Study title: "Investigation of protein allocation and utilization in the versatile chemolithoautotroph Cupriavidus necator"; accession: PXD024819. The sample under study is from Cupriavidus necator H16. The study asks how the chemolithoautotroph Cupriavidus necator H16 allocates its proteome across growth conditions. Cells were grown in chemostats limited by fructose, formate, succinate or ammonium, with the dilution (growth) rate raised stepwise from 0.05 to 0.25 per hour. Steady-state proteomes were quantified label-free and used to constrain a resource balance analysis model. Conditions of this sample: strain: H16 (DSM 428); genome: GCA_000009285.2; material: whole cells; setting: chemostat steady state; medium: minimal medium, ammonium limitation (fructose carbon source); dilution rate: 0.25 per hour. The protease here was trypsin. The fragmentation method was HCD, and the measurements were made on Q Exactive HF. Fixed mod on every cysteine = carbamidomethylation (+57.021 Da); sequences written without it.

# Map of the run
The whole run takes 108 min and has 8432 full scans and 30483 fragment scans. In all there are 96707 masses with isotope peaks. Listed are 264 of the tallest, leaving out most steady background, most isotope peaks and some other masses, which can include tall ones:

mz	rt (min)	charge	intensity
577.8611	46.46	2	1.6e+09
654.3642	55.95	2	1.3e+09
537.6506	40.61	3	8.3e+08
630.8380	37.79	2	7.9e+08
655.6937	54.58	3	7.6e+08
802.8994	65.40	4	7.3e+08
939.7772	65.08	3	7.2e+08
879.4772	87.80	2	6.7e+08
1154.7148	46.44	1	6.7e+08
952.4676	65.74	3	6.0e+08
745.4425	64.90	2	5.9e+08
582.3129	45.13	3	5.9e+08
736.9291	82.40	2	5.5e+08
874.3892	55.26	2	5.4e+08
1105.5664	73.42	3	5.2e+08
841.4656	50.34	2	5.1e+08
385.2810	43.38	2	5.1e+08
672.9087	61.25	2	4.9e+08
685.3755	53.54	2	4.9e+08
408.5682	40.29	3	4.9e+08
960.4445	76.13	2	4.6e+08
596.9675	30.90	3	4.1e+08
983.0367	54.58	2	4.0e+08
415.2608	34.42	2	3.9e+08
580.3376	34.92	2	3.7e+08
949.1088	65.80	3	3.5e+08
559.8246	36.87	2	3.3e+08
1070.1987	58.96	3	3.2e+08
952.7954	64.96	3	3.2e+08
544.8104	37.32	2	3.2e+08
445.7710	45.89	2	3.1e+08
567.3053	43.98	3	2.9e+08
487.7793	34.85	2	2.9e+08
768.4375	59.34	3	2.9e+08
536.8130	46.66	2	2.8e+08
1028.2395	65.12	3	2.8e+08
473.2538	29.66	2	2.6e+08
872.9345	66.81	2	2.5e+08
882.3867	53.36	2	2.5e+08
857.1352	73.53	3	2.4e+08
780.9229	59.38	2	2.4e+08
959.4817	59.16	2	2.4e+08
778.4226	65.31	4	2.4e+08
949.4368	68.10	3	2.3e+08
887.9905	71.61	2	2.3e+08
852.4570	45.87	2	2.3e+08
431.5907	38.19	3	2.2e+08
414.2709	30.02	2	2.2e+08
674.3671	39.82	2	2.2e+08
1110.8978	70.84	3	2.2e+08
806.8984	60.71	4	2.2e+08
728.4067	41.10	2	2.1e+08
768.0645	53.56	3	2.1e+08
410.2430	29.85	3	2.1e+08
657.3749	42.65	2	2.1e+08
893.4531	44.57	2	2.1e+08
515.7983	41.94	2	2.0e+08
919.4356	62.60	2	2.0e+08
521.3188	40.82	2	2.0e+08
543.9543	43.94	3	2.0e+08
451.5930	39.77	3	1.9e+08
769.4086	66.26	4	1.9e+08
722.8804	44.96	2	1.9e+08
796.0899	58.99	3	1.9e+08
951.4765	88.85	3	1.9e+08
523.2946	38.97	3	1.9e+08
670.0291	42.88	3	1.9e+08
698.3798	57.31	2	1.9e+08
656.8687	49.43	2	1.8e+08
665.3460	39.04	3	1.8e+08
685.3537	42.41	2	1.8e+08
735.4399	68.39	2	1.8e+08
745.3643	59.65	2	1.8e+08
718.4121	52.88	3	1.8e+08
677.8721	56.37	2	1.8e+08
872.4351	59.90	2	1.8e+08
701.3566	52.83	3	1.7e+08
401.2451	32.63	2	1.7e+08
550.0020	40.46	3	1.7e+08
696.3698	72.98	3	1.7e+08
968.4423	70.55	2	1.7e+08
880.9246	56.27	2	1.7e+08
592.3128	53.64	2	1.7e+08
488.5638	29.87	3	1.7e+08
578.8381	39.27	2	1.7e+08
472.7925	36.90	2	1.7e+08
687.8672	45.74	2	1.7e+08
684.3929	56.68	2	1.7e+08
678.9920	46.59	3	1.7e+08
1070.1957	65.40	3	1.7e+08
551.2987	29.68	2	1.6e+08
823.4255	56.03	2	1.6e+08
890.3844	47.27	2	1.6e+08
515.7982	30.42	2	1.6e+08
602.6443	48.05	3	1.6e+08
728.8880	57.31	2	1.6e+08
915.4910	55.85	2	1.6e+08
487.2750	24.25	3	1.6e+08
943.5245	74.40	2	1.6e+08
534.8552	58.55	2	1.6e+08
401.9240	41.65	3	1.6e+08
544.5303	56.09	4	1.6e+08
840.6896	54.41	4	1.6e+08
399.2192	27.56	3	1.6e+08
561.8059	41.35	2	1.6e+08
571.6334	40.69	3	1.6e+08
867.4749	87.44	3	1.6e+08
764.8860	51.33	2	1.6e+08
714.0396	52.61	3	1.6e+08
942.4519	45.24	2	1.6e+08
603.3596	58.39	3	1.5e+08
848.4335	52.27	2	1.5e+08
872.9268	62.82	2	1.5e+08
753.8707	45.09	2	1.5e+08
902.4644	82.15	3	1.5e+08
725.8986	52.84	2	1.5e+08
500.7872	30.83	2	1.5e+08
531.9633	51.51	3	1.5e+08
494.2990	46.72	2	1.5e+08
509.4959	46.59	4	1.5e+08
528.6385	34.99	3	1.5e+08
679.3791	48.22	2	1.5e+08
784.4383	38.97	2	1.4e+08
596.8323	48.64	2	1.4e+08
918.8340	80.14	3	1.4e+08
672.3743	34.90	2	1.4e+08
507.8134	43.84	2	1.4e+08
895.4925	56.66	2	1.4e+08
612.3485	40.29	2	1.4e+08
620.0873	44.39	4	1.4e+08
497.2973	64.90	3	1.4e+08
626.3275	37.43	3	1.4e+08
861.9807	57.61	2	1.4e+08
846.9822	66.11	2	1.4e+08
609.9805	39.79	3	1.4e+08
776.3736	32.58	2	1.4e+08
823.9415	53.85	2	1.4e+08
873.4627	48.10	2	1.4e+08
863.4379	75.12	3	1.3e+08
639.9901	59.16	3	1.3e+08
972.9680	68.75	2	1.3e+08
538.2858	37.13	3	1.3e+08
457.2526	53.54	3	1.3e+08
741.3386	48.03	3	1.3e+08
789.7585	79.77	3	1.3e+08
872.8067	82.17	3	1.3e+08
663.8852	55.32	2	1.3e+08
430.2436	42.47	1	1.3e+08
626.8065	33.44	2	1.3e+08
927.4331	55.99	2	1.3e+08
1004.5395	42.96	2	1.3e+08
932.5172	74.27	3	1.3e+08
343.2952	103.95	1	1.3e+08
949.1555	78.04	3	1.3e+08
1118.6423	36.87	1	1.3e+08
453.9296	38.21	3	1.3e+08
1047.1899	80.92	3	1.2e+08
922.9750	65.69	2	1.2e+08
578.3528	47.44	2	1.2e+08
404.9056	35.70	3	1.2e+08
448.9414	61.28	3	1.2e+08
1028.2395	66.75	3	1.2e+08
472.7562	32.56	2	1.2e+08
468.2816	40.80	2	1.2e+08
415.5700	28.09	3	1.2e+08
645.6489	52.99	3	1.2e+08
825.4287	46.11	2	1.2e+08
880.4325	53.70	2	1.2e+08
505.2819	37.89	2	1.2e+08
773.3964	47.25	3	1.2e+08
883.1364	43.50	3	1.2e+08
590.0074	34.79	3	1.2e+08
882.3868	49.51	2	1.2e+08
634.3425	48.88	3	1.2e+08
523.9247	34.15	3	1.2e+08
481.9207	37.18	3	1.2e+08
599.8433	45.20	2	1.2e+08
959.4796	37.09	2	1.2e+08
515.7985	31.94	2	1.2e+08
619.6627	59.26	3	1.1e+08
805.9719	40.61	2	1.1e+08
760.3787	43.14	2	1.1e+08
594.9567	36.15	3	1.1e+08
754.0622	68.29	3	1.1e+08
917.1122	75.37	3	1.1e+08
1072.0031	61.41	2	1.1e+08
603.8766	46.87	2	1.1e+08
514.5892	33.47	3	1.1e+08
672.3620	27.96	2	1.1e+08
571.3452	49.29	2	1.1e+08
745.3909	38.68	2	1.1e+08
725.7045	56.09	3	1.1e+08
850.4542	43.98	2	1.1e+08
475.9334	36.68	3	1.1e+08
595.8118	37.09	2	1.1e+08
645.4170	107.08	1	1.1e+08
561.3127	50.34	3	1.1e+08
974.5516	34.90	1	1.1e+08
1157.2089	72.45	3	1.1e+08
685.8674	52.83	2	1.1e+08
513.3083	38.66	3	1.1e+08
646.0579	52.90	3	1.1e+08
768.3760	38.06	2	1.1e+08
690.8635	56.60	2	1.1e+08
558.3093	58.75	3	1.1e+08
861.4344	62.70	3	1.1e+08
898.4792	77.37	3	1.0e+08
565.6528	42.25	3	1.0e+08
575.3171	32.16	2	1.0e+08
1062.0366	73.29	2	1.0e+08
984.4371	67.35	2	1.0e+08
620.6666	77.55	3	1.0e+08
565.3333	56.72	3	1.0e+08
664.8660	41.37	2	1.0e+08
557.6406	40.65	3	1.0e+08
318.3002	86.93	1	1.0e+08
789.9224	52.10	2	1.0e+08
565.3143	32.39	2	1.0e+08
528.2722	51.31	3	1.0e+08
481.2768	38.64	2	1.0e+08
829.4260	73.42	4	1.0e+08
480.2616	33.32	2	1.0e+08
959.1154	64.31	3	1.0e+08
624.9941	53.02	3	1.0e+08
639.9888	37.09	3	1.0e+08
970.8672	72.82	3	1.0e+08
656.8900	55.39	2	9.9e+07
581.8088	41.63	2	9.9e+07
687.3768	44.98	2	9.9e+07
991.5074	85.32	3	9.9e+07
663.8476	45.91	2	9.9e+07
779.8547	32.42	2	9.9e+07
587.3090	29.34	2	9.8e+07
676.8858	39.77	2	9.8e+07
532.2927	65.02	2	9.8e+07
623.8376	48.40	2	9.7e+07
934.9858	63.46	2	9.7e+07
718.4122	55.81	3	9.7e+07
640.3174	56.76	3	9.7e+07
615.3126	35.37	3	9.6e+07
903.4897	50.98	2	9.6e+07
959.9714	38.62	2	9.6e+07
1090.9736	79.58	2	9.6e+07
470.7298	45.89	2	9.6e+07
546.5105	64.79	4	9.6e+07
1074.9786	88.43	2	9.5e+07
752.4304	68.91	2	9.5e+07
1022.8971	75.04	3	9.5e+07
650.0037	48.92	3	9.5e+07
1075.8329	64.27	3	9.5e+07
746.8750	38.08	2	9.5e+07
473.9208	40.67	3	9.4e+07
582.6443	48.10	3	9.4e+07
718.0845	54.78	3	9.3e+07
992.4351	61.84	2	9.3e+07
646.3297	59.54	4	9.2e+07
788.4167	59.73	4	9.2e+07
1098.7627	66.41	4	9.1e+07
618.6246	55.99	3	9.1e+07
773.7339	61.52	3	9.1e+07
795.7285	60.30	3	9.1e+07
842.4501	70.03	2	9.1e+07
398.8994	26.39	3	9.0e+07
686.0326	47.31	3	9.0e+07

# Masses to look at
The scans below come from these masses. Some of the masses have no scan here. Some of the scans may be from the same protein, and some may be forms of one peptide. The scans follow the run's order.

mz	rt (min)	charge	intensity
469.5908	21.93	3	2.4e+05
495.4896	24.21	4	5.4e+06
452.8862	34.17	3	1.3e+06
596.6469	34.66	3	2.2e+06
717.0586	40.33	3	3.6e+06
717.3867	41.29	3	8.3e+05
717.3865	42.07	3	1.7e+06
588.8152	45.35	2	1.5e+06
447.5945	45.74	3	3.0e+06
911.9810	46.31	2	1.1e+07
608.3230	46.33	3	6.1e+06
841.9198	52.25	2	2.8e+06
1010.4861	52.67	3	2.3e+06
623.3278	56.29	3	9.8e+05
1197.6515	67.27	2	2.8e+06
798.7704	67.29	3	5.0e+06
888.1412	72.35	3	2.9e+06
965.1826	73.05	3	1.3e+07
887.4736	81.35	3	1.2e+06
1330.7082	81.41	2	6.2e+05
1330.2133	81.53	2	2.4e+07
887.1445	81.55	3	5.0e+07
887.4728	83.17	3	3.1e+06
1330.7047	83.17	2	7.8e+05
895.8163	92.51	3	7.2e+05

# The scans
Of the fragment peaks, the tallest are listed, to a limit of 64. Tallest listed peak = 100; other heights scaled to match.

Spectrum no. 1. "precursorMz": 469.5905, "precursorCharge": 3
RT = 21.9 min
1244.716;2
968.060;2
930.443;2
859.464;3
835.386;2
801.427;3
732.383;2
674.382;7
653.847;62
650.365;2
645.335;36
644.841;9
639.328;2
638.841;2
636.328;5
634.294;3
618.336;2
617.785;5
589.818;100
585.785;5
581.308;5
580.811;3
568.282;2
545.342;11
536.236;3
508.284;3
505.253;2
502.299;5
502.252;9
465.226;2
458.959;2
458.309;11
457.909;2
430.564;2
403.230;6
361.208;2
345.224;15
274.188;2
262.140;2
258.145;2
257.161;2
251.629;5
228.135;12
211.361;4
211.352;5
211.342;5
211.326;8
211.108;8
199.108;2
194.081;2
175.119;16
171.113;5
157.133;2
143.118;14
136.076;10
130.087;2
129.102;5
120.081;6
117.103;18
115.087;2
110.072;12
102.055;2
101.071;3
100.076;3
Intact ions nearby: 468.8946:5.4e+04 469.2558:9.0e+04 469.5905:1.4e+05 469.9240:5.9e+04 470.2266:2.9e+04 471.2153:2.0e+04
Peptide call: VQYRGQESIAVR via the M+1 peak (0.99)
Marked peaks: y1 175.119, y2 274.188, y3 345.224, y4 458.309, y5 545.342, y6 674.382, y8 859.464, y9²⁺ 508.284, y10²⁺ 589.818, y11²⁺ 653.847, b2 228.135, b6 732.383, y2-NH3 257.161, y10-H2O²⁺ 580.811, y10-NH3²⁺ 581.308, y11-H2O²⁺ 644.841, y11-NH3²⁺ 645.335, b2-NH3 211.108, b8-H2O 930.443, internal-AV-CO 143.118, internal-AV 171.113, internal-QYRG 505.253, imm Q 101.071, imm E 102.055, imm Y 136.076

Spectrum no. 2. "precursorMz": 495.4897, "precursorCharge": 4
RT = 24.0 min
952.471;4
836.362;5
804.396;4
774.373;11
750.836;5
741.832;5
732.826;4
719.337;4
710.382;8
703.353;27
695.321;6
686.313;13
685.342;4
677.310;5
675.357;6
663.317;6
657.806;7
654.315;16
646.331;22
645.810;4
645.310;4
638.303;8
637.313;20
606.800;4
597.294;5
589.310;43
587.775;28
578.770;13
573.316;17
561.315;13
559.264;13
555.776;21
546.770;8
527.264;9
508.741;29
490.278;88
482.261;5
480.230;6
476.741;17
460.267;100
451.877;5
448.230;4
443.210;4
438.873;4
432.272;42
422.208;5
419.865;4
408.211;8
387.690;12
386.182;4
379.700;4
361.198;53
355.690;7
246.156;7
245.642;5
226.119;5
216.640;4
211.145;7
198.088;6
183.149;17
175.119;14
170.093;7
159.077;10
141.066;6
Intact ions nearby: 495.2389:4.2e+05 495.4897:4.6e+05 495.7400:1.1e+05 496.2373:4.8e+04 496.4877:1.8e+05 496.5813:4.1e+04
Peptide call: no reliable match
Several fragments fit a peptide of similar m/z: RFGVEGGTGTGGQHM(ox)PFAR (4+), giving y1 175.119, y2 246.156, b3 361.198, b4 460.267, y4 490.278, b5 589.310, y5 637.313, b6 646.331, b7 703.353, y6 774.373, b8 804.396

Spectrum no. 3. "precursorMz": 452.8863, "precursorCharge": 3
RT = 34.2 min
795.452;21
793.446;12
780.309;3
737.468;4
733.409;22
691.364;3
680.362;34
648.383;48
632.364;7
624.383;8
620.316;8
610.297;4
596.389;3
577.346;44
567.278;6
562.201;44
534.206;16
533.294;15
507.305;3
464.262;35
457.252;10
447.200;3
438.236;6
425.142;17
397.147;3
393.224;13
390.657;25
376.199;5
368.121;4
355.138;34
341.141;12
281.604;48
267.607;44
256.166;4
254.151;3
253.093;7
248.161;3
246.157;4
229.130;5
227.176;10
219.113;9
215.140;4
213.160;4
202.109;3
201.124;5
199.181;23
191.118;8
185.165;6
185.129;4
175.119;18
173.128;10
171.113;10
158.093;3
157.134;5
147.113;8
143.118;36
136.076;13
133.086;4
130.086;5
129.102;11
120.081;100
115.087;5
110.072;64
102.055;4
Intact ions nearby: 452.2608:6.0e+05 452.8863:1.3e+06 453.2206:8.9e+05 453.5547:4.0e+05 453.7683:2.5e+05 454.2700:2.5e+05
Peptide call: HDDGHFALAFAR (0.99)
Marked peaks: y1 175.119, y2 246.157, y3 393.224, y4 464.262, y5 577.346, y6 648.383, y7 795.452, y11²⁺ 610.297, b2 253.093, b3 368.121, b4 425.142, b5 562.201, b5²⁺ 281.604, b6²⁺ 355.138, b7 780.309, b7²⁺ 390.657, b8²⁺ 447.200, y1-NH3 158.093, y2-NH3 229.130, y3-NH3 376.199, a4 397.147, a5 534.206, internal-AL-CO 157.134, internal-AL 185.129, internal-FA-CO 191.118, internal-FA 219.113, internal-ALA 256.166, imm H 110.072, imm F 120.081
Apparently also in the isolation window: ILLEAGYK (2+), giving y1 147.113, b2 227.176, y4 438.236, y5 567.278, y6 680.362, y7 793.446

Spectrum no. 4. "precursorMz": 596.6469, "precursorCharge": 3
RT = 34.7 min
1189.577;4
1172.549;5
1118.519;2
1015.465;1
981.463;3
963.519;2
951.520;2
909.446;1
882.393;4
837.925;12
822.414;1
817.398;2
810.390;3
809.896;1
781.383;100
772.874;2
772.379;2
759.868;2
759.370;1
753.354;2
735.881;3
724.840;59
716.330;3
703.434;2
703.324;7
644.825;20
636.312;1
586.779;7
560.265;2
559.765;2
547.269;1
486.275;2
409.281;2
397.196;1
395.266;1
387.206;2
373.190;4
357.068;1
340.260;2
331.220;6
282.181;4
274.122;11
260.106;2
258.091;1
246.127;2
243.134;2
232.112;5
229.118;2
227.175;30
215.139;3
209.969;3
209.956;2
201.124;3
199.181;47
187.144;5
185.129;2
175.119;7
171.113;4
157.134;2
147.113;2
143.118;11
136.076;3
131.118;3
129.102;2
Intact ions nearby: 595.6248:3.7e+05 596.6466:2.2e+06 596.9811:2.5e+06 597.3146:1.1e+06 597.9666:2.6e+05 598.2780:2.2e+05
Peptide call: IIICVPCGSTQVERR (0.99)
Marked peaks: y1 175.119, y2 331.220, y10 1189.577, y11²⁺ 644.825, y12²⁺ 724.840, y13²⁺ 781.383, y14²⁺ 837.925, b2 227.175, b3 340.260, y10-NH3 1172.549, y10-NH3²⁺ 586.779, y11-NH3²⁺ 636.312, y12-NH3²⁺ 716.330, y13-H2O²⁺ 772.379, y13-NH3²⁺ 772.874, a2 199.181, internal-VE-CO 201.124, internal-VE 229.118, internal-CV-CO 232.112, internal-IC-CO 246.127, internal-PC 258.091, internal-CV 260.106, internal-IC 274.122, internal-ICV 373.190, internal-IIC 387.206, internal-IICV 486.275

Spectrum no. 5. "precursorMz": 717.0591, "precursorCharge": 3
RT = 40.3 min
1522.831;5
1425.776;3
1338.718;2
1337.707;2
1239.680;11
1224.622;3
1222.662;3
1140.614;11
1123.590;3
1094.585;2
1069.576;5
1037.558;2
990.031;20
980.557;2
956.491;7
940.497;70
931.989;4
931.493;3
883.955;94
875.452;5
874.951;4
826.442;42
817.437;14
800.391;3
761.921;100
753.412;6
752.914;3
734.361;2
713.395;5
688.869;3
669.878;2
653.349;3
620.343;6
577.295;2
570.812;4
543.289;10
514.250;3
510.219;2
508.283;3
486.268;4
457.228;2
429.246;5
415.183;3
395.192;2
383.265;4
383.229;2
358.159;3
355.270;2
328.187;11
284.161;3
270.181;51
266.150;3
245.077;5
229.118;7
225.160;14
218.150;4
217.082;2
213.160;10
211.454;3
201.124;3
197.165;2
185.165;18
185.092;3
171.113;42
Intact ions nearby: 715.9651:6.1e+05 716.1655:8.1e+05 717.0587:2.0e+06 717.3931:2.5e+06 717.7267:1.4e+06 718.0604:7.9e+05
Peptide call: GIVLDEPSVVAIRQEGGPNAK (0.99)
Marked peaks: y2 218.150, y4 429.246, y5 486.268, y6 543.289, y8 800.391, y9 956.491, y10 1069.576, y11 1140.614, y11²⁺ 570.812, y12 1239.680, y12²⁺ 620.343, y13²⁺ 669.878, y14 1425.776, y14²⁺ 713.395, y15 1522.831, y15²⁺ 761.921, y16²⁺ 826.442, y17²⁺ 883.955, y18²⁺ 940.497, y19²⁺ 990.031, b2 171.113, b3 270.181, b4 383.265, y2-NH3 201.124, y11-NH3 1123.590, y12-NH3 1222.662, y15-H2O²⁺ 752.914, y15-NH3²⁺ 753.412, y16-H2O²⁺ 817.437, y17-H2O²⁺ 874.951, y18-H2O²⁺ 931.493, y18-NH3²⁺ 931.989, a4 355.270, internal-PS 185.092, internal-IV-CO 185.165, internal-IV 213.160, internal-DE-CO 217.082, internal-LD 229.118, internal-DE 245.077, internal-PSV-H2O 266.150, internal-PSV 284.161, internal-VLD 328.187, internal-LDE 358.159, internal-PSVV 383.229, internal-VLDE 457.228, y17-H2O²⁺ 13C 875.452

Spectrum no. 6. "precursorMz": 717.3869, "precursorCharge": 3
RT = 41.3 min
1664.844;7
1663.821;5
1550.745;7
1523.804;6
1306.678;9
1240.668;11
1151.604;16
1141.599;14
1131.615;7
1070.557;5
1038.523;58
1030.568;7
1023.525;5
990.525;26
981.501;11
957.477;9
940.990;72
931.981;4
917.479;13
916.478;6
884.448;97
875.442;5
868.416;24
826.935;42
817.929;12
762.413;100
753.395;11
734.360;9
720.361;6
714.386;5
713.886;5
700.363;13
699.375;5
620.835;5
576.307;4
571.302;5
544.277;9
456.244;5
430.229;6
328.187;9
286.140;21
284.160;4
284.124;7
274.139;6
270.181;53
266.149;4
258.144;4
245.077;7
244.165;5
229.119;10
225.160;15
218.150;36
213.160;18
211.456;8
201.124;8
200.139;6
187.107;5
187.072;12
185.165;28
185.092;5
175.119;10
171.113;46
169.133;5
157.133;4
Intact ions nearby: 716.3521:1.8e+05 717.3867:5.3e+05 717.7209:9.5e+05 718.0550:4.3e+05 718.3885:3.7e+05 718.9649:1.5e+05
Compared with scan 5, this peptide measures about 0.98 Da heavier. Recurring here: scan 5's b2, b3 and y2. Shifted by that mass: scan 5's y4 to 430.229, y6 to 544.277, y9 to 957.477, y10 to 1070.557, y11 to 1141.599.
Peptide call: GIVLDEPSVVAIRQEGGPN(deam)AK (0.99)
Marked peaks: y2 218.150, y4 430.229, y6 544.277, y9 957.477, y10 1070.557, y11 1141.599, y11²⁺ 571.302, y12 1240.668, y12²⁺ 620.835, y14²⁺ 713.886, y15²⁺ 762.413, y16²⁺ 826.935, y17²⁺ 884.448, y18²⁺ 940.990, y19²⁺ 990.525, b2 171.113, b3 270.181, y2-H2O 200.139, y2-NH3 201.124, y16-H2O²⁺ 817.929, y17-H2O²⁺ 875.442, y18-H2O²⁺ 931.981, internal-PS 185.092, internal-IV-CO 185.165, internal-EG 187.072, internal-SV 187.107, internal-IV 213.160, internal-LD 229.119, internal-DE 245.077, internal-PSV-H2O 266.149, internal-PN(deam)A 284.124, internal-PSV 284.160, internal-VLD 328.187, y14²⁺ 13C 714.386

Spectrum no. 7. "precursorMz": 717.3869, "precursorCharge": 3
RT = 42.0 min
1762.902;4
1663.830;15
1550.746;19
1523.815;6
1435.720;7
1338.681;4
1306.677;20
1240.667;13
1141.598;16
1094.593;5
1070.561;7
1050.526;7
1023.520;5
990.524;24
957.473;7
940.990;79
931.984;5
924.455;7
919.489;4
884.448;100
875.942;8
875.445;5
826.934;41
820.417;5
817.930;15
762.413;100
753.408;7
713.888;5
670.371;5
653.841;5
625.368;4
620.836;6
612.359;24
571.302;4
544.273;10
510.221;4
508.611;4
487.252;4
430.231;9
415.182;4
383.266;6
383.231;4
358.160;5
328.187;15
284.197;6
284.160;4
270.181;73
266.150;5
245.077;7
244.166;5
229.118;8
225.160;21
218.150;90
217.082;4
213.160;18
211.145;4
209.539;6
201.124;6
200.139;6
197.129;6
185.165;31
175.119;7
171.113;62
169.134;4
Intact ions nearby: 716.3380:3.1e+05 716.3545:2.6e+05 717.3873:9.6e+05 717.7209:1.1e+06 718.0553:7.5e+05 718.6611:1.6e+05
Same precursor as scan 6. The peaks in common include that scan's y12, y12²⁺, y14²⁺, y15²⁺, y16²⁺, y17²⁺, y18²⁺ and y19²⁺.
Peptide call: GIVLDEPSVVAIRQEGGPN(deam)AK (0.99)
Marked peaks: y2 218.150, y4 430.231, y5 487.252, y6 544.273, y9 957.473, y10 1070.561, y11 1141.598, y11²⁺ 571.302, y12 1240.667, y12²⁺ 620.836, y13²⁺ 670.371, y14²⁺ 713.888, y15 1523.815, y15²⁺ 762.413, y16²⁺ 826.934, y17²⁺ 884.448, y18²⁺ 940.990, y19²⁺ 990.524, b2 171.113, b3 270.181, b4 383.266, y2-H2O 200.139, y2-NH3 201.124, y15-H2O²⁺ 753.408, y16-H2O²⁺ 817.930, y17-H2O²⁺ 875.445, y17-NH3²⁺ 875.942, y18-H2O²⁺ 931.984, internal-IV-CO 185.165, internal-IV 213.160, internal-DE-CO 217.082, internal-LD 229.118, internal-DE 245.077, internal-PSV-H2O 266.150, internal-PSV 284.160, internal-VAI 284.197, internal-VLD 328.187, internal-LDE 358.160, internal-PSVV 383.231

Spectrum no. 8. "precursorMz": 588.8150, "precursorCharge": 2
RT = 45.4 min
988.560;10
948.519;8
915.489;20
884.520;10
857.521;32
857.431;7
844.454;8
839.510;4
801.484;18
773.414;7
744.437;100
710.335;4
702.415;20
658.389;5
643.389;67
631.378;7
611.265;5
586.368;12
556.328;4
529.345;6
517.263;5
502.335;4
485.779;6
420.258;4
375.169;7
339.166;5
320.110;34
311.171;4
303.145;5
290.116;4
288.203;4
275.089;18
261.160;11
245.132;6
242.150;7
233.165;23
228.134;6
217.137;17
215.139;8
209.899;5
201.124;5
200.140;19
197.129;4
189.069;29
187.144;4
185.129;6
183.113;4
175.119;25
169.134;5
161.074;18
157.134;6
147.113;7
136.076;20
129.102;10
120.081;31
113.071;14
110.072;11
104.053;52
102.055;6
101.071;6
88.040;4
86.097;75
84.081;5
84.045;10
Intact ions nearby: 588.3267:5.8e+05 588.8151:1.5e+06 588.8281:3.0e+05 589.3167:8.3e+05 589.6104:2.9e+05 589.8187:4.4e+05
Peptide call: GMMLTGGGALLR (0.99)
Marked peaks: y1 175.119, y2 288.203, y5 529.345, y6 586.368, y7 643.389, y8 744.437, y9 857.521, y10 988.560, b2 189.069, b3 320.110, y9-H2O 839.510, y9-H2O²⁺ 420.258, y10-H2O²⁺ 485.779, a2 161.074, internal-AL-CO 157.134, internal-AL 185.129, internal-LT-CO 187.144, internal-LT-H2O 197.129, internal-LT 215.139, internal-ML-CO 217.137, internal-GAL 242.150, internal-ML 245.132, imm L/I 86.097, imm M 104.053
Apparently also in the isolation window: FLAADAVELAR (2+), giving b2 261.160, y6 658.389, y7 773.414, y8 844.454, y9 915.489

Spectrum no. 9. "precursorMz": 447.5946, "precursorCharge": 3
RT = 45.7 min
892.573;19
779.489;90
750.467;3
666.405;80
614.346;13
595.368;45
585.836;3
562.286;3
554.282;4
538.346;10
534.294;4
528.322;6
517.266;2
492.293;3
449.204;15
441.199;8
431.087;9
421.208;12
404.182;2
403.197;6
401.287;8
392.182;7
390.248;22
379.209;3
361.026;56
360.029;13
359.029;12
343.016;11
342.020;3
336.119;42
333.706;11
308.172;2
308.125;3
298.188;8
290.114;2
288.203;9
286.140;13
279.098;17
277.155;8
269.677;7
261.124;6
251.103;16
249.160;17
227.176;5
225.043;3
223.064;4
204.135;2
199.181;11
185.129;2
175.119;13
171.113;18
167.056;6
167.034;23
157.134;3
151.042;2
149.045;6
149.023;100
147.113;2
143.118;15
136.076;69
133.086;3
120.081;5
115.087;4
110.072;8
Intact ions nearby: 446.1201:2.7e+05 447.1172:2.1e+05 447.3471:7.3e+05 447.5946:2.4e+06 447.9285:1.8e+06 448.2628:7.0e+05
Peptide call: LGDYILAGHLLR (0.99)
Marked peaks: y1 175.119, y2 288.203, y3 401.287, y4 538.346, y4²⁺ 269.677, y5 595.368, y5²⁺ 298.188, y6 666.405, y6²⁺ 333.706, y7 779.489, y7²⁺ 390.248, y8 892.573, y9²⁺ 528.322, y10²⁺ 585.836, y11²⁺ 614.346, b2 171.113, b3 286.140, b4 449.204, b5 562.286, a2 143.118, a4 421.208, a5 534.294, internal-LA-CO 157.134, internal-LA 185.129, internal-IL-CO 199.181, internal-IL 227.176, internal-YI-CO 249.160, internal-DY-CO 251.103, internal-YI 277.155, internal-DY 279.098, internal-GHL 308.172, internal-GDY 336.119, internal-LAGH 379.209, internal-DYI 392.182, imm H 110.072, imm Y 136.076

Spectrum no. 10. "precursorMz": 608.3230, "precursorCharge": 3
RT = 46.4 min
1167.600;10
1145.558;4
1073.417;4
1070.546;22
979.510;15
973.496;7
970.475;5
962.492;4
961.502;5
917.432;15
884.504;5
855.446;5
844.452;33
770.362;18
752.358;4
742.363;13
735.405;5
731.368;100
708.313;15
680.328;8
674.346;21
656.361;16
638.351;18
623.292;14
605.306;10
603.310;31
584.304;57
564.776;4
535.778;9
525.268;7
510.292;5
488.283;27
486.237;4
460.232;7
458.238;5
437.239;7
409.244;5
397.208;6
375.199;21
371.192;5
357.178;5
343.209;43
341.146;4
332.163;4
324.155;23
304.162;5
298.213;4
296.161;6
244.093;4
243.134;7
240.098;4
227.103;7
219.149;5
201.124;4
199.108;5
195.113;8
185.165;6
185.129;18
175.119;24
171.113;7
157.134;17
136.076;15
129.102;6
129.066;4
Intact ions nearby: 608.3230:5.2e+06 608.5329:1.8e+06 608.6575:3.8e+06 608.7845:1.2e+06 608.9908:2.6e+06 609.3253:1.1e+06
Peptide call: IALEQTPPELGADIAER (0.99)
Marked peaks: y1 175.119, y2 304.162, y3 375.199, y4 488.283, y5 603.310, y6 674.346, y7 731.368, y8 844.452, y9 973.496, y10 1070.546, y10²⁺ 535.778, y11 1167.600, y11²⁺ 584.304, y16²⁺ 855.446, b2 185.129, b3 298.213, b6 656.361, b9 979.510, b4-H2O 409.244, b6-H2O 638.351, b7-H2O 735.405, b9-H2O 961.502, b9-NH3 962.492, a2 157.134, internal-GA 129.066, internal-LG 171.113, internal-PP 195.113, internal-TP 199.108, internal-PE 227.103, internal-LE 243.134, internal-GAD 244.093, internal-TPP 296.161, internal-PPE 324.155, internal-LGAD 357.178, internal-LEQ 371.192, internal-PELG 397.208, internal-PPEL 437.239

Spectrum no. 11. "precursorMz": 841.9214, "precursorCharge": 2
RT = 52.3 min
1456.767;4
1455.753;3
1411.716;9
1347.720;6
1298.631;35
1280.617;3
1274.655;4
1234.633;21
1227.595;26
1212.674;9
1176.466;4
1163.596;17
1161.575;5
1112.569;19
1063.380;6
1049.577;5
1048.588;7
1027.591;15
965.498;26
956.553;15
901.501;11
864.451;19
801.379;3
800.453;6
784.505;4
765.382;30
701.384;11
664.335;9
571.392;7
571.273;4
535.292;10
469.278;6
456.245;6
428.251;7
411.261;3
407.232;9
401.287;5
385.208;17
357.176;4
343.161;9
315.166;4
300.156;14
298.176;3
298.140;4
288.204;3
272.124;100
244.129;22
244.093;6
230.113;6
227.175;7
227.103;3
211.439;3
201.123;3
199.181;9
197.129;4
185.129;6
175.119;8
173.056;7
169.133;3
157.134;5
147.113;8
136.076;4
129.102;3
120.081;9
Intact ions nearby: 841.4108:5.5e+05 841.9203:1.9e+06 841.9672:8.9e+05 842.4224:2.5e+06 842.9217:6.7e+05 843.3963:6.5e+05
Peptide call: DGVIADFTVTEQM(ox)LK (0.99)
Marked peaks: y1 147.113, y3 407.232, y4 535.292, y5 664.335, y6 765.382, y7 864.451, y8 965.498, y9 1112.569, y10 1227.595, y11 1298.631, y12 1411.716, b2 173.056, b3 272.124, b4 385.208, b5 456.245, b6 571.273, y1-H2O 129.102, y6-CH4SO 701.384, y7-CH4SO 800.453, y8-CH4SO 901.501, y10-CH4SO 1163.596, y11-CH4SO 1234.633, y11-H2O 1280.617, y12-CH4SO 1347.720, b8-H2O 801.379, a3 244.129, a5 428.251, internal-IA-CO 157.134, internal-IA 185.129, internal-TV 201.123, internal-IAD 300.156, imm F 120.081
Apparently also in the isolation window: LLDQGQAGDNVGLLLR (2+), giving y1 175.119, b2 227.175, y2 288.204, y3 401.287, y5 571.392, y7 784.505, y9 956.553, y10 1027.591, y12 1212.674, y14 1455.753

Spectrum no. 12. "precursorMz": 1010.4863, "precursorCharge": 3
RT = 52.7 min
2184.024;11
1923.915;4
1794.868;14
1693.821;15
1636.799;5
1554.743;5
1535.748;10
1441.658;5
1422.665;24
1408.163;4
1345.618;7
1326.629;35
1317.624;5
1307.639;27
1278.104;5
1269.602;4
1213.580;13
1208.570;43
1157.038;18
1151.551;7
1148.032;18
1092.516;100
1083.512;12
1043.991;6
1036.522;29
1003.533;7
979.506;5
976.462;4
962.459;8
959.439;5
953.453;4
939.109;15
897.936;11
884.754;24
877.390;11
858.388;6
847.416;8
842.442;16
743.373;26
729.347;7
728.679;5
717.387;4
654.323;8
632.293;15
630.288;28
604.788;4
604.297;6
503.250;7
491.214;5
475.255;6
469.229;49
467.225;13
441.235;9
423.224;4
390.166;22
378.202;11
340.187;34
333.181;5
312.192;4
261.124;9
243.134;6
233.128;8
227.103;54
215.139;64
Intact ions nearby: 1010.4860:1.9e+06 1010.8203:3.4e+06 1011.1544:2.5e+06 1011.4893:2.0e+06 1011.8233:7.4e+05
Peptide call: TLYPEIEPYETGTLDVGDGHVIYYER (0.99)
Marked peaks: y3 467.225, y4 630.288, y5 743.373, y6 842.442, y7 979.506, y8 1036.522, y9 1151.551, y10 1208.570, y10²⁺ 604.788, y11 1307.639, y11²⁺ 654.323, y12 1422.665, y13 1535.748, y14 1636.799, y15 1693.821, y15²⁺ 847.416, y16 1794.868, y16²⁺ 897.936, y17 1923.915, y17²⁺ 962.459, y18²⁺ 1043.991, y19 2184.024, y19²⁺ 1092.516, y20²⁺ 1157.038, y21²⁺ 1213.580, y22²⁺ 1278.104, y23²⁺ 1326.629, y23³⁺ 884.754, y24²⁺ 1408.163, y24³⁺ 939.109, b2 215.139, b3 378.202, b4 475.255, b5 604.297, b6 717.387, y17-H2O²⁺ 953.453, y19-H2O²⁺ 1083.512, y20-H2O²⁺ 1148.032, y23-H2O²⁺ 1317.624, internal-PE 227.103, internal-YP-CO 233.128, internal-EI 243.134, internal-YP 261.124, internal-PEI 340.187, internal-YPE 390.166, internal-PEIE 469.229, internal-PYET 491.214, internal-LYPE 503.250, internal-PEIEPY 729.347

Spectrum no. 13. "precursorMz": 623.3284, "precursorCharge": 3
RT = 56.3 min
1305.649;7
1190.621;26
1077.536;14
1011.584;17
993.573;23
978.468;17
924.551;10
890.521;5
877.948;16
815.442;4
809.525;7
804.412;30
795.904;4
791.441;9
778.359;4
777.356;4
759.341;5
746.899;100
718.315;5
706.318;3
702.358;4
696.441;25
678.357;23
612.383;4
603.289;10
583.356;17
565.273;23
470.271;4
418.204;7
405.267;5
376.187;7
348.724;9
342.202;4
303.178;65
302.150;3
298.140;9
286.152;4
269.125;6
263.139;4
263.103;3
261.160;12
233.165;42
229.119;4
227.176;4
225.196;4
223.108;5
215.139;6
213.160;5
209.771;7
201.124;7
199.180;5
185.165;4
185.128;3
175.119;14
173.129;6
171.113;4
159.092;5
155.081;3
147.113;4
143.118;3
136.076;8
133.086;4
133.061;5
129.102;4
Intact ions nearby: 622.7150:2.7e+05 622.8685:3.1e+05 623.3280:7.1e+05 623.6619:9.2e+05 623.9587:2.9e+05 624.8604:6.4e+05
Peptide call: LFDPARYDVLLFDQR (0.99)
Marked peaks: y1 175.119, y2 303.178, y3 418.204, y4 565.273, y5 678.357, y6 791.441, y12²⁺ 746.899, y13²⁺ 804.412, y14²⁺ 877.948, b2 261.160, b3 376.187, b8 978.468, b9 1077.536, b10 1190.621, y2-NH3 286.152, y13-NH3²⁺ 795.904, a2 233.165, internal-VL-CO 185.165, internal-LL-CO 199.180, internal-VL 213.160, internal-LL 227.176, internal-FD 263.103, internal-PARYD 603.289, internal-PARYDV 702.358, imm Y 136.076

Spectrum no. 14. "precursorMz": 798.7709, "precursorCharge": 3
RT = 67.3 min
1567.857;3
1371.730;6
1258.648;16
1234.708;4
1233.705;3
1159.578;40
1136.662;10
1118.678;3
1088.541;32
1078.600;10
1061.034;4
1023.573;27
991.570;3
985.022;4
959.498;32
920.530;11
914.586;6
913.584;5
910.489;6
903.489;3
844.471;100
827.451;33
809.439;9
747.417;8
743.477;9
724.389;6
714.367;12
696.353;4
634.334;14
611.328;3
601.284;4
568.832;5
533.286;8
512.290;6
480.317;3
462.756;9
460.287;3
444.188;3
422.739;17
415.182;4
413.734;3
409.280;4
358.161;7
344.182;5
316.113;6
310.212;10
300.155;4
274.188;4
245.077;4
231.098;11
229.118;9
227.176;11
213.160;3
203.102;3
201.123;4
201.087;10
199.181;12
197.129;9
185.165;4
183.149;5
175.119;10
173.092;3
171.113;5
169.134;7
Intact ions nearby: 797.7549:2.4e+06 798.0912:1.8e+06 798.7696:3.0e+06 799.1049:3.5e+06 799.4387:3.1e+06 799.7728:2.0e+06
Peptide call: LLAEETGLPVLVAEDPLTCVVR (0.99)
Marked peaks: y1 175.119, y2 274.188, y4 533.286, y5 634.334, y6 747.417, y7 844.471, y7²⁺ 422.739, y8 959.498, y9 1088.541, y10 1159.578, y11 1258.648, y12 1371.730, y14 1567.857, b2 227.176, b7 714.367, b8 827.451, b10 1023.573, b11 1136.662, y7-H2O²⁺ 413.734, b7-H2O 696.353, b8-H2O 809.439, a2 199.181, internal-PV-CO 169.134, internal-GL 171.113, internal-AE-CO 173.092, internal-VL-CO 185.165, internal-PV 197.129, internal-AE 201.087, internal-ET-CO 203.102, internal-VL 213.160, internal-ET 231.098, internal-ED 245.077, internal-VAE 300.155, internal-LPV 310.212, internal-AED 316.113, internal-PVLV 409.280, internal-VAED 415.182, internal-PVLVA 480.317

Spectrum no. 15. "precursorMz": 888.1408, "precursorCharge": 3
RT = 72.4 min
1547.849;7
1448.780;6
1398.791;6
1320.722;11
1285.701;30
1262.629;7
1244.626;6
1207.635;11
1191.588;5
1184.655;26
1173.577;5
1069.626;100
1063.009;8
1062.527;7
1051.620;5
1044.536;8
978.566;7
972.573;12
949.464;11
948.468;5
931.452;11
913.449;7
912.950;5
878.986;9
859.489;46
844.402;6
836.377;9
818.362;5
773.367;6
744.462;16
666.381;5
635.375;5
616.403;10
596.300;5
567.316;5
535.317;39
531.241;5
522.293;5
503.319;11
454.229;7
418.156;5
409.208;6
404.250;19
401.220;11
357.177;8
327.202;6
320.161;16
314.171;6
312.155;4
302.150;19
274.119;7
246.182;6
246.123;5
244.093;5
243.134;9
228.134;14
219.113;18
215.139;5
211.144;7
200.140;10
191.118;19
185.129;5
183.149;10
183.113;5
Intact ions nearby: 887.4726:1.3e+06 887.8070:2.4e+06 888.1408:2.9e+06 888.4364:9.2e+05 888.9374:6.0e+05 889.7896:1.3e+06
Peptide call: AFTVSSNEILEALTDPLN(deam)QIVSAVK via the M+2 peak (0.90)
Marked peaks: y2 246.182, y4 404.250, y5 503.319, y6 616.403, y7 744.462, y8 859.489, y9 972.573, y10 1069.626, y10²⁺ 535.317, y11 1184.655, y12 1285.701, y13 1398.791, b2 219.113, b3 320.161, b8 836.377, b9 949.464, b11 1191.588, b12 1262.629, y10-H2O 1051.620, b3-H2O 302.150, b4-H2O 401.220, b8-H2O 818.362, b9-H2O 931.452, b10-H2O 1044.536, b11-H2O 1173.577, b12-H2O 1244.626, a2 191.118, internal-PL-CO 183.149, internal-AL 185.129, internal-PL 211.144, internal-LT 215.139, internal-EI 243.134, internal-NE 244.093, internal-LEA 314.171, internal-NEI 357.177, internal-SSNE 418.156, internal-PLN(deam)Q 454.229, internal-PLN(deam)QI 567.316, internal-PLN(deam)QIV 666.381

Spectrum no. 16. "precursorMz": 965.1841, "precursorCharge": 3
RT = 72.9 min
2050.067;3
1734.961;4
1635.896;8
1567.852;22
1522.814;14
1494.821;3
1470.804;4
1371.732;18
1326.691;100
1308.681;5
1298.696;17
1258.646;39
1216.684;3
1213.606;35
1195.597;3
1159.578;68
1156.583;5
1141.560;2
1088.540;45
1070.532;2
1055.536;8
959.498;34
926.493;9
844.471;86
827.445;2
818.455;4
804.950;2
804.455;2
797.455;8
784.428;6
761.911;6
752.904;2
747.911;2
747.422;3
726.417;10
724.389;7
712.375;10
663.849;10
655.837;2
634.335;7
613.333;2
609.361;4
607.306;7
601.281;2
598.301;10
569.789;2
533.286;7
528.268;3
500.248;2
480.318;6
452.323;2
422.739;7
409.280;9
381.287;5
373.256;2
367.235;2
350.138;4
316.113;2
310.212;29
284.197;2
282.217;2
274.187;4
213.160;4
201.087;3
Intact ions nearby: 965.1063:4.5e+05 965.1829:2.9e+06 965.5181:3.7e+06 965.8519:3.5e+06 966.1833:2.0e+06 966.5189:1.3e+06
Compared with scan 14, this peptide measures about 499.24 Da heavier. The peaks in common include that scan's y7, y7²⁺, y8, y9, y10, y11, y12 and y14. Moved by the same mass: that scan's b2 to 726.417 (b6 here), b7 to 1213.606 (b11 here), b8 to 1326.691 (b12 here), b10 to 1522.814 (b14 here), b11 to 1635.896 (b15 here).
Peptide call: DLDRLLAEETGLPVLVAEDPLTCVVR (0.99)
Marked peaks: y2 274.187, y3 373.256, y4 533.286, y5 634.335, y6 747.422, y7 844.471, y7²⁺ 422.739, y8 959.498, y9 1088.540, y10 1159.578, y11 1258.646, y12 1371.732, y13 1470.804, y14 1567.852, y14²⁺ 784.428, b4 500.248, b5 613.333, b6 726.417, b7 797.455, b8 926.493, b9 1055.536, b9²⁺ 528.268, b10 1156.583, b11 1213.606, b11²⁺ 607.306, b12 1326.691, b12²⁺ 663.849, b13²⁺ 712.375, b14 1522.814, b14²⁺ 761.911, b15 1635.896, b15²⁺ 818.455, b16 1734.961, b19 2050.067, y7-NH3 827.445, y9-H2O 1070.532, y10-H2O 1141.560, b10-H2O²⁺ 569.789, b11-H2O 1195.597, b11-H2O²⁺ 598.301, b12-H2O 1308.681, b14-H2O²⁺ 752.904, a12 1298.696, a14 1494.821, internal-AE 201.087, internal-VL 213.160, internal-LVA 284.197, internal-LPV 310.212, internal-AED 316.113, internal-GLPV 367.235, internal-PVLV 409.280, internal-PVLVA 480.318, internal-PVLVAE 609.361

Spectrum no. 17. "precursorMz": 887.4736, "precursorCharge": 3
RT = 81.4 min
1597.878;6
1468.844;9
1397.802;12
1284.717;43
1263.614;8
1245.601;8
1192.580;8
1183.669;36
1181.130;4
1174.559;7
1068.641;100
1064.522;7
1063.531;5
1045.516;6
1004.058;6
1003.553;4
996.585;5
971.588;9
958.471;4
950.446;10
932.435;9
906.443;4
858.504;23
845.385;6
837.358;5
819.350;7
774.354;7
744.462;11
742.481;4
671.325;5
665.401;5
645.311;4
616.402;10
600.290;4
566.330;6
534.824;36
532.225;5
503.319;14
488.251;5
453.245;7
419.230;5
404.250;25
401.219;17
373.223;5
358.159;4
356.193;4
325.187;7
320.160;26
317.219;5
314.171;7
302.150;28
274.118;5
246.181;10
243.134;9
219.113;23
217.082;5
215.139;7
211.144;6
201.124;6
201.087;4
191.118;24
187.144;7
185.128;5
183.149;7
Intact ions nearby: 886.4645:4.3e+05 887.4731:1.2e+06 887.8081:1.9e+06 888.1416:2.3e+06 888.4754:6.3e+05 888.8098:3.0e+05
Peptide call: AFTVSSN(deam)EILEALTDPLNQIVSAVK (0.95)
Marked peaks: y2 246.181, y3 317.219, y4 404.250, y5 503.319, y6 616.402, y7 744.462, y8 858.504, y9 971.588, y10 1068.641, y10²⁺ 534.824, y11 1183.669, y12 1284.717, y13 1397.802, y14 1468.844, y15 1597.878, b2 219.113, b3 320.160, b4 419.230, b8 837.358, b9 950.446, b10 1063.531, b11 1192.580, b12 1263.614, b3-H2O 302.150, b4-H2O 401.219, b5-H2O 488.251, b8-H2O 819.350, b9-H2O 932.435, b10-H2O 1045.516, b11-H2O 1174.559, b12-H2O 1245.601, a2 191.118, internal-PL-CO 183.149, internal-AL 185.128, internal-LT-CO 187.144, internal-EA 201.087, internal-TV 201.124, internal-PL 211.144, internal-LT 215.139, internal-TD 217.082, internal-EI 243.134, internal-LEA 314.171, internal-PLN 325.187, internal-LNQ 356.193, internal-N(deam)EI 358.159, internal-PLNQ 453.245, internal-PLNQI 566.330, internal-PLNQIV 665.401

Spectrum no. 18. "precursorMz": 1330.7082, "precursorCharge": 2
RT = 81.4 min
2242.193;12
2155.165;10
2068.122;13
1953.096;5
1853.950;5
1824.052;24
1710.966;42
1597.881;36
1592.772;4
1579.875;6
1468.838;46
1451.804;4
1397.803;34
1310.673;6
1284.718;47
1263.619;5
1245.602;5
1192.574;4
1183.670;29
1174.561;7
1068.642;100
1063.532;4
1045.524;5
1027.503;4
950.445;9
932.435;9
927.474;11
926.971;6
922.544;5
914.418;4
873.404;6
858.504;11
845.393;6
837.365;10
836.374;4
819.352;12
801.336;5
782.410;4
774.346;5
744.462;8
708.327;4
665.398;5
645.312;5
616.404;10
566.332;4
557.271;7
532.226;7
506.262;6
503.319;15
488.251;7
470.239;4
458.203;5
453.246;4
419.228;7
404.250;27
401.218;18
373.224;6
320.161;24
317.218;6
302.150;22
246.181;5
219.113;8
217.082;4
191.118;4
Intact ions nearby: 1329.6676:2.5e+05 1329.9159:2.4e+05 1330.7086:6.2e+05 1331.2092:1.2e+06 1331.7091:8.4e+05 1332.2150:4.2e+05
The same neutral mass as scan 17, at another charge and at about the same time. Recurring here: scan 17's y7, y8, y10, y11, y12, y13, y14 and y15.
Peptide call: AFTVSSN(deam)EILEALTDPLNQIVSAVK (0.99)
Marked peaks: y2 246.181, y3 317.218, y4 404.250, y5 503.319, y6 616.404, y7 744.462, y8 858.504, y10 1068.642, y11 1183.670, y12 1284.718, y13 1397.803, y14 1468.838, y15 1597.881, y16 1710.966, y17 1824.052, y18 1953.096, y19 2068.122, y20 2155.165, y21 2242.193, b2 219.113, b3 320.161, b4 419.228, b5 506.262, b7 708.327, b8 837.365, b9 950.445, b10 1063.532, b11 1192.574, b12 1263.619, b15 1592.772, y14-NH3 1451.804, y15-H2O 1579.875, b3-H2O 302.150, b4-H2O 401.218, b5-H2O 488.251, b8-H2O 819.352, b9-H2O 932.435, b10-H2O 1045.524, b11-H2O 1174.561, b12-H2O 1245.602, a2 191.118, internal-TD 217.082, internal-PLNQ 453.246, internal-PLNQI 566.332, internal-PLNQIV 665.398

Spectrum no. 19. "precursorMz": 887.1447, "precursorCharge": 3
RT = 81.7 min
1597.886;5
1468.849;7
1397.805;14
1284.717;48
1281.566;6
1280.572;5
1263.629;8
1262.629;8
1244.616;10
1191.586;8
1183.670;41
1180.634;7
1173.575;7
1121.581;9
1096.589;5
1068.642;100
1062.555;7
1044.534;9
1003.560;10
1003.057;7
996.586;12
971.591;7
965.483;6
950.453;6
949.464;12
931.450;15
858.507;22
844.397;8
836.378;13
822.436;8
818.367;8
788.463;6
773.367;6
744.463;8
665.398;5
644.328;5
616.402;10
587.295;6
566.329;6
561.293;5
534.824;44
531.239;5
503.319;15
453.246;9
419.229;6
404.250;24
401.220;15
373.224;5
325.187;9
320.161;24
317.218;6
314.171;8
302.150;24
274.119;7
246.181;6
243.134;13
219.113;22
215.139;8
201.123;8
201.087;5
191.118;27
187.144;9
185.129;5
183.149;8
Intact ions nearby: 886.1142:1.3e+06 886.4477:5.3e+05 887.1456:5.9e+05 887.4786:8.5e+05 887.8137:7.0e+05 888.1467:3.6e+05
Compared with scan 17, this peptide measures about 0.99 Da lighter. Recurring here: scan 17's y9, y10, y10²⁺, y11, y12, y13, y14 and y15. Shifted by that mass: that scan's b8 to 836.378, b9 to 949.464, b10 to 1062.555, b11 to 1191.586, b12 to 1262.629.
Peptide call: AFTVSSNEILEALTDPLNQIVSAVK (0.99)
Marked peaks: y2 246.181, y3 317.218, y4 404.250, y5 503.319, y6 616.402, y7 744.463, y8 858.507, y9 971.591, y10 1068.642, y10²⁺ 534.824, y11 1183.670, y12 1284.717, y13 1397.805, y14 1468.849, y15 1597.886, b2 219.113, b3 320.161, b4 419.229, b8 836.378, b9 949.464, b10 1062.555, b11 1191.586, b12 1262.629, b3-H2O 302.150, b4-H2O 401.220, b8-H2O 818.367, b9-H2O 931.450, b10-H2O 1044.534, b11-H2O 1173.575, b12-H2O 1244.616, a2 191.118, internal-AL 185.129, internal-LT-CO 187.144, internal-EA 201.087, internal-TV 201.123, internal-LT 215.139, internal-EI 243.134, internal-LEA 314.171, internal-PLN 325.187, internal-PLNQ 453.246, internal-PLNQI 566.329, internal-PLNQIV 665.398, b12 13C 1263.629

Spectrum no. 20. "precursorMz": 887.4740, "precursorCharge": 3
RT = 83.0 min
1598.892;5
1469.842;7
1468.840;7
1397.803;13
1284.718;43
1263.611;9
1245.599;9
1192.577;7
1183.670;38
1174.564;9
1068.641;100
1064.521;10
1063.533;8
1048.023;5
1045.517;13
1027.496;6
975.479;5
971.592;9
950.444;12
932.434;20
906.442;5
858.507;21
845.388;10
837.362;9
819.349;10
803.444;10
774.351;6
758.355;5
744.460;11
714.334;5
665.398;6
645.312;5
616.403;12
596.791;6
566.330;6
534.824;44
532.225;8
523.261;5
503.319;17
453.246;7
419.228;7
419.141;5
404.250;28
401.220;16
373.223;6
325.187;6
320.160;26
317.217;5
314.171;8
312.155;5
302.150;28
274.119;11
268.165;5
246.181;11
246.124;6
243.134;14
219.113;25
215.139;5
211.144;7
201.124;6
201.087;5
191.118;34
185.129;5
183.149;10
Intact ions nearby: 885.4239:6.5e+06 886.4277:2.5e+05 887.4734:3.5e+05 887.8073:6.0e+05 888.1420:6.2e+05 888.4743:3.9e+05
The same precursor as scan 17, but 2 min later. Recurring here: that scan's y8, y9, y10, y10²⁺, y11, y12, y13 and y14.
Peptide call: AFTVSSN(deam)EILEALTDPLNQIVSAVK (0.95)
Marked peaks: y2 246.181, y3 317.217, y4 404.250, y5 503.319, y6 616.403, y7 744.460, y8 858.507, y9 971.592, y10 1068.641, y10²⁺ 534.824, y11 1183.670, y12 1284.718, y13 1397.803, y14 1468.840, b2 219.113, b3 320.160, b4 419.228, b8 837.362, b9 950.444, b10 1063.533, b11 1192.577, b12 1263.611, b3-H2O 302.150, b4-H2O 401.220, b8-H2O 819.349, b9-H2O 932.434, b10-H2O 1045.517, b11-H2O 1174.564, b12-H2O 1245.599, a2 191.118, internal-PL-CO 183.149, internal-AL 185.129, internal-EA 201.087, internal-TV 201.124, internal-PL 211.144, internal-LT 215.139, internal-EI 243.134, internal-LEA 314.171, internal-PLN 325.187, internal-SSN(deam)E 419.141, internal-PLNQ 453.246, internal-PLNQI 566.330, internal-PLNQIV 665.398, y14 13C 1469.842

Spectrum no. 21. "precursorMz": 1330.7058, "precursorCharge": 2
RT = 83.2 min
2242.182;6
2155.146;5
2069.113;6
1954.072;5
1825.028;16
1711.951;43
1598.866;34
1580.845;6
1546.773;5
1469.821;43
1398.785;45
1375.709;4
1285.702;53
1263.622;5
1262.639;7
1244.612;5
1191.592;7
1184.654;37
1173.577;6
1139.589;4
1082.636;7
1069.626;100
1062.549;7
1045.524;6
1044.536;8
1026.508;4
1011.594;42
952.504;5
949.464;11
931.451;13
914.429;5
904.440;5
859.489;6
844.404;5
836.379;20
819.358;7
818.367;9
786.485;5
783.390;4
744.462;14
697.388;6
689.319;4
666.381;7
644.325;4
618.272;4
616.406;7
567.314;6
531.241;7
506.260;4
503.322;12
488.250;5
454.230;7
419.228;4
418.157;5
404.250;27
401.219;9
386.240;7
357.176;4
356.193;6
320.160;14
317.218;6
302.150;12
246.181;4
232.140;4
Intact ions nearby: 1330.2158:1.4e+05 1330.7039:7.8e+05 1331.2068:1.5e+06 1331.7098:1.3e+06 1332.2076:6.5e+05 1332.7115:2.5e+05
The same neutral mass as scan 17, at another charge, but 2 min later. A modification may sit on another residue here, which would move the fragments between the two sites. Shared peaks include that scan's b3, b4, y2, y3, y4, y5, y6 and y7.
Peptide call: AFTVSSNEILEALTDPLN(deam)QIVSAVK (0.99)
Marked peaks: y2 246.181, y3 317.218, y4 404.250, y5 503.322, y6 616.406, y7 744.462, y8 859.489, y10 1069.626, y11 1184.654, y12 1285.702, y13 1398.785, y14 1469.821, y15 1598.866, y16 1711.951, y17 1825.028, y18 1954.072, y20 2155.146, y21 2242.182, b3 320.160, b4 419.228, b5 506.260, b8 836.379, b9 949.464, b10 1062.549, b11 1191.592, b13 1375.709, y4-H2O 386.240, y15-H2O 1580.845, b3-H2O 302.150, b4-H2O 401.219, b5-H2O 488.250, b7-H2O 689.319, b8-H2O 818.367, b8-NH3 819.358, b9-H2O 931.451, b10-H2O 1044.536, b10-NH3 1045.524, b11-H2O 1173.577, b12-H2O 1244.612, internal-NEI 357.176, internal-SSNE 418.157, internal-PLN(deam)Q 454.230, internal-PLN(deam)QI 567.314, internal-PLN(deam)QIV 666.381

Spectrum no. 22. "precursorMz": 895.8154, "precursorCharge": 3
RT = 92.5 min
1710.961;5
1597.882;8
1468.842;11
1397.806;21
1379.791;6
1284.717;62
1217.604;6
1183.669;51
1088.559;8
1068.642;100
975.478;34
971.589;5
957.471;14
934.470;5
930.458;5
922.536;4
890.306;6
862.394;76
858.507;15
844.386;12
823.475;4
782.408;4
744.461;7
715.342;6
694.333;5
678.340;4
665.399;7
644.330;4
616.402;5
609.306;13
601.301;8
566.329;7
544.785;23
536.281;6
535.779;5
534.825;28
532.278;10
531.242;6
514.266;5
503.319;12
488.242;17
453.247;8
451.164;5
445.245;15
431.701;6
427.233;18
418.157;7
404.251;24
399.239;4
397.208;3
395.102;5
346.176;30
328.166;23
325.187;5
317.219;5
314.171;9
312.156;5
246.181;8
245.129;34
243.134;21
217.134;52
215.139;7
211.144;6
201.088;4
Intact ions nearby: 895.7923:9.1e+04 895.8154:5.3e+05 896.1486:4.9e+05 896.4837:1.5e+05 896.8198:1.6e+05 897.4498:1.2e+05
Compared with scan 19, the neutral mass is about 26.01 Da heavier. Recurring here: scan 19's y9, y10, y10²⁺, y11, y12, y13, y14 and y15. Moved by the same mass: that scan's b2 to 245.129, b3 to 346.176, b4 to 445.245, b8 to 862.394, b9 to 975.478.
Peptide call: (+26)-AFTVSSNEILEALTDPLNQIVSAVK (0.75)
Marked peaks: y2 246.181, y3 317.219, y4 404.251, y5 503.319, y6 616.402, y7 744.461, y8 858.507, y9 971.589, y10 1068.642, y10²⁺ 534.825, y11 1183.669, y12 1284.717, y13 1397.806, y14 1468.842, y15 1597.882, y16 1710.961, b2 245.129, b3 346.176, b4 445.245, b5 532.278, b8 862.394, b9 975.478, b10 1088.559, b11 1217.604, y13-H2O 1379.791, b3-H2O 328.166, b4-H2O 427.233, b5-H2O 514.266, b6-H2O 601.301, b7-H2O 715.342, b8-H2O 844.386, b9-H2O 957.471, a2 217.134, internal-EA 201.088, internal-PL 211.144, internal-LT 215.139, internal-EI 243.134, internal-LEA 314.171, internal-PLN 325.187, internal-SSNE 418.157, internal-PLNQ 453.247, internal-PLNQI 566.329, internal-PLNQIV 665.399

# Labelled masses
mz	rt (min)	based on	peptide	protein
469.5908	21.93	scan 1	VQYRGQESIAVR via the M+1 peak	PHA-granule associated protein 4 (A0AAE6DK43)
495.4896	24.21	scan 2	not assigned	-
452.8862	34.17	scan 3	HDDGHFALAFAR	pip
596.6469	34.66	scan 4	IIICVPCGSTQVERR	mreB
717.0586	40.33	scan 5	GIVLDEPSVVAIRQEGGPNAK	mreB
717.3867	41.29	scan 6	GIVLDEPSVVAIRQEGGPN(deam)AK	mreB
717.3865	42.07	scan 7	GIVLDEPSVVAIRQEGGPN(deam)AK	mreB
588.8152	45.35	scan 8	GMMLTGGGALLR	mreB
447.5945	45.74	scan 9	LGDYILAGHLLR	PHA-granule associated protein 4 (A0AAE6DK43)
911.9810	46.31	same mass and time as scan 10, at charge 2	IALEQTPPELGADIAER	mreB
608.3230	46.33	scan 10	IALEQTPPELGADIAER	mreB
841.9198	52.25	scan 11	DGVIADFTVTEQM(ox)LK	mreB
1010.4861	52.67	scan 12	TLYPEIEPYETGTLDVGDGHVIYYER	pip
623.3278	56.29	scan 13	LFDPARYDVLLFDQR	pip
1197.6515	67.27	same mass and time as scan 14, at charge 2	LLAEETGLPVLVAEDPLTCVVR	mreB
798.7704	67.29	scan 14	LLAEETGLPVLVAEDPLTCVVR	mreB
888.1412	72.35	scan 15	AFTVSSNEILEALTDPLN(deam)QIVSAVK via the M+2 peak	mreB
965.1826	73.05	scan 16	DLDRLLAEETGLPVLVAEDPLTCVVR	mreB
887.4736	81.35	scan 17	AFTVSSN(deam)EILEALTDPLNQIVSAVK	mreB
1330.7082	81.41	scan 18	AFTVSSN(deam)EILEALTDPLNQIVSAVK	mreB
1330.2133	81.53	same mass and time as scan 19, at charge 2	AFTVSSNEILEALTDPLNQIVSAVK	mreB
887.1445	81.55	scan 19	AFTVSSNEILEALTDPLNQIVSAVK	mreB
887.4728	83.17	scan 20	AFTVSSN(deam)EILEALTDPLNQIVSAVK	mreB
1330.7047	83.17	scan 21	AFTVSSNEILEALTDPLN(deam)QIVSAVK	mreB
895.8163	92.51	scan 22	(+26)-AFTVSSNEILEALTDPLNQIVSAVK (uncertain)	mreB, if the peptide is right

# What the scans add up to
- Scans 1 and 9: 2 peptides of PHA-granule associated protein 4 (E6A55_32065, A0AAE6DK43). These scans cover residues 49-60 and 105-116 of its 124 residues.
- Scans 3, 12 and 13: 3 peptides of Proline iminopeptidase (pip, Q0JY77). These scans cover residues 6-31, 58-72 and 220-231 of its 318 residues.
- Scans 4, 5, 6, 7, 8, 10, 11, 14, 15, 16, 17, 18, 19, 20 and 21: 8 peptides of Cell shape-determining protein MreB (mreB, Q0KFF6). These scans cover residues 30-50, 79-93, 111-125 and 249-328 of its 347 residues. Scan 22 may belong here too.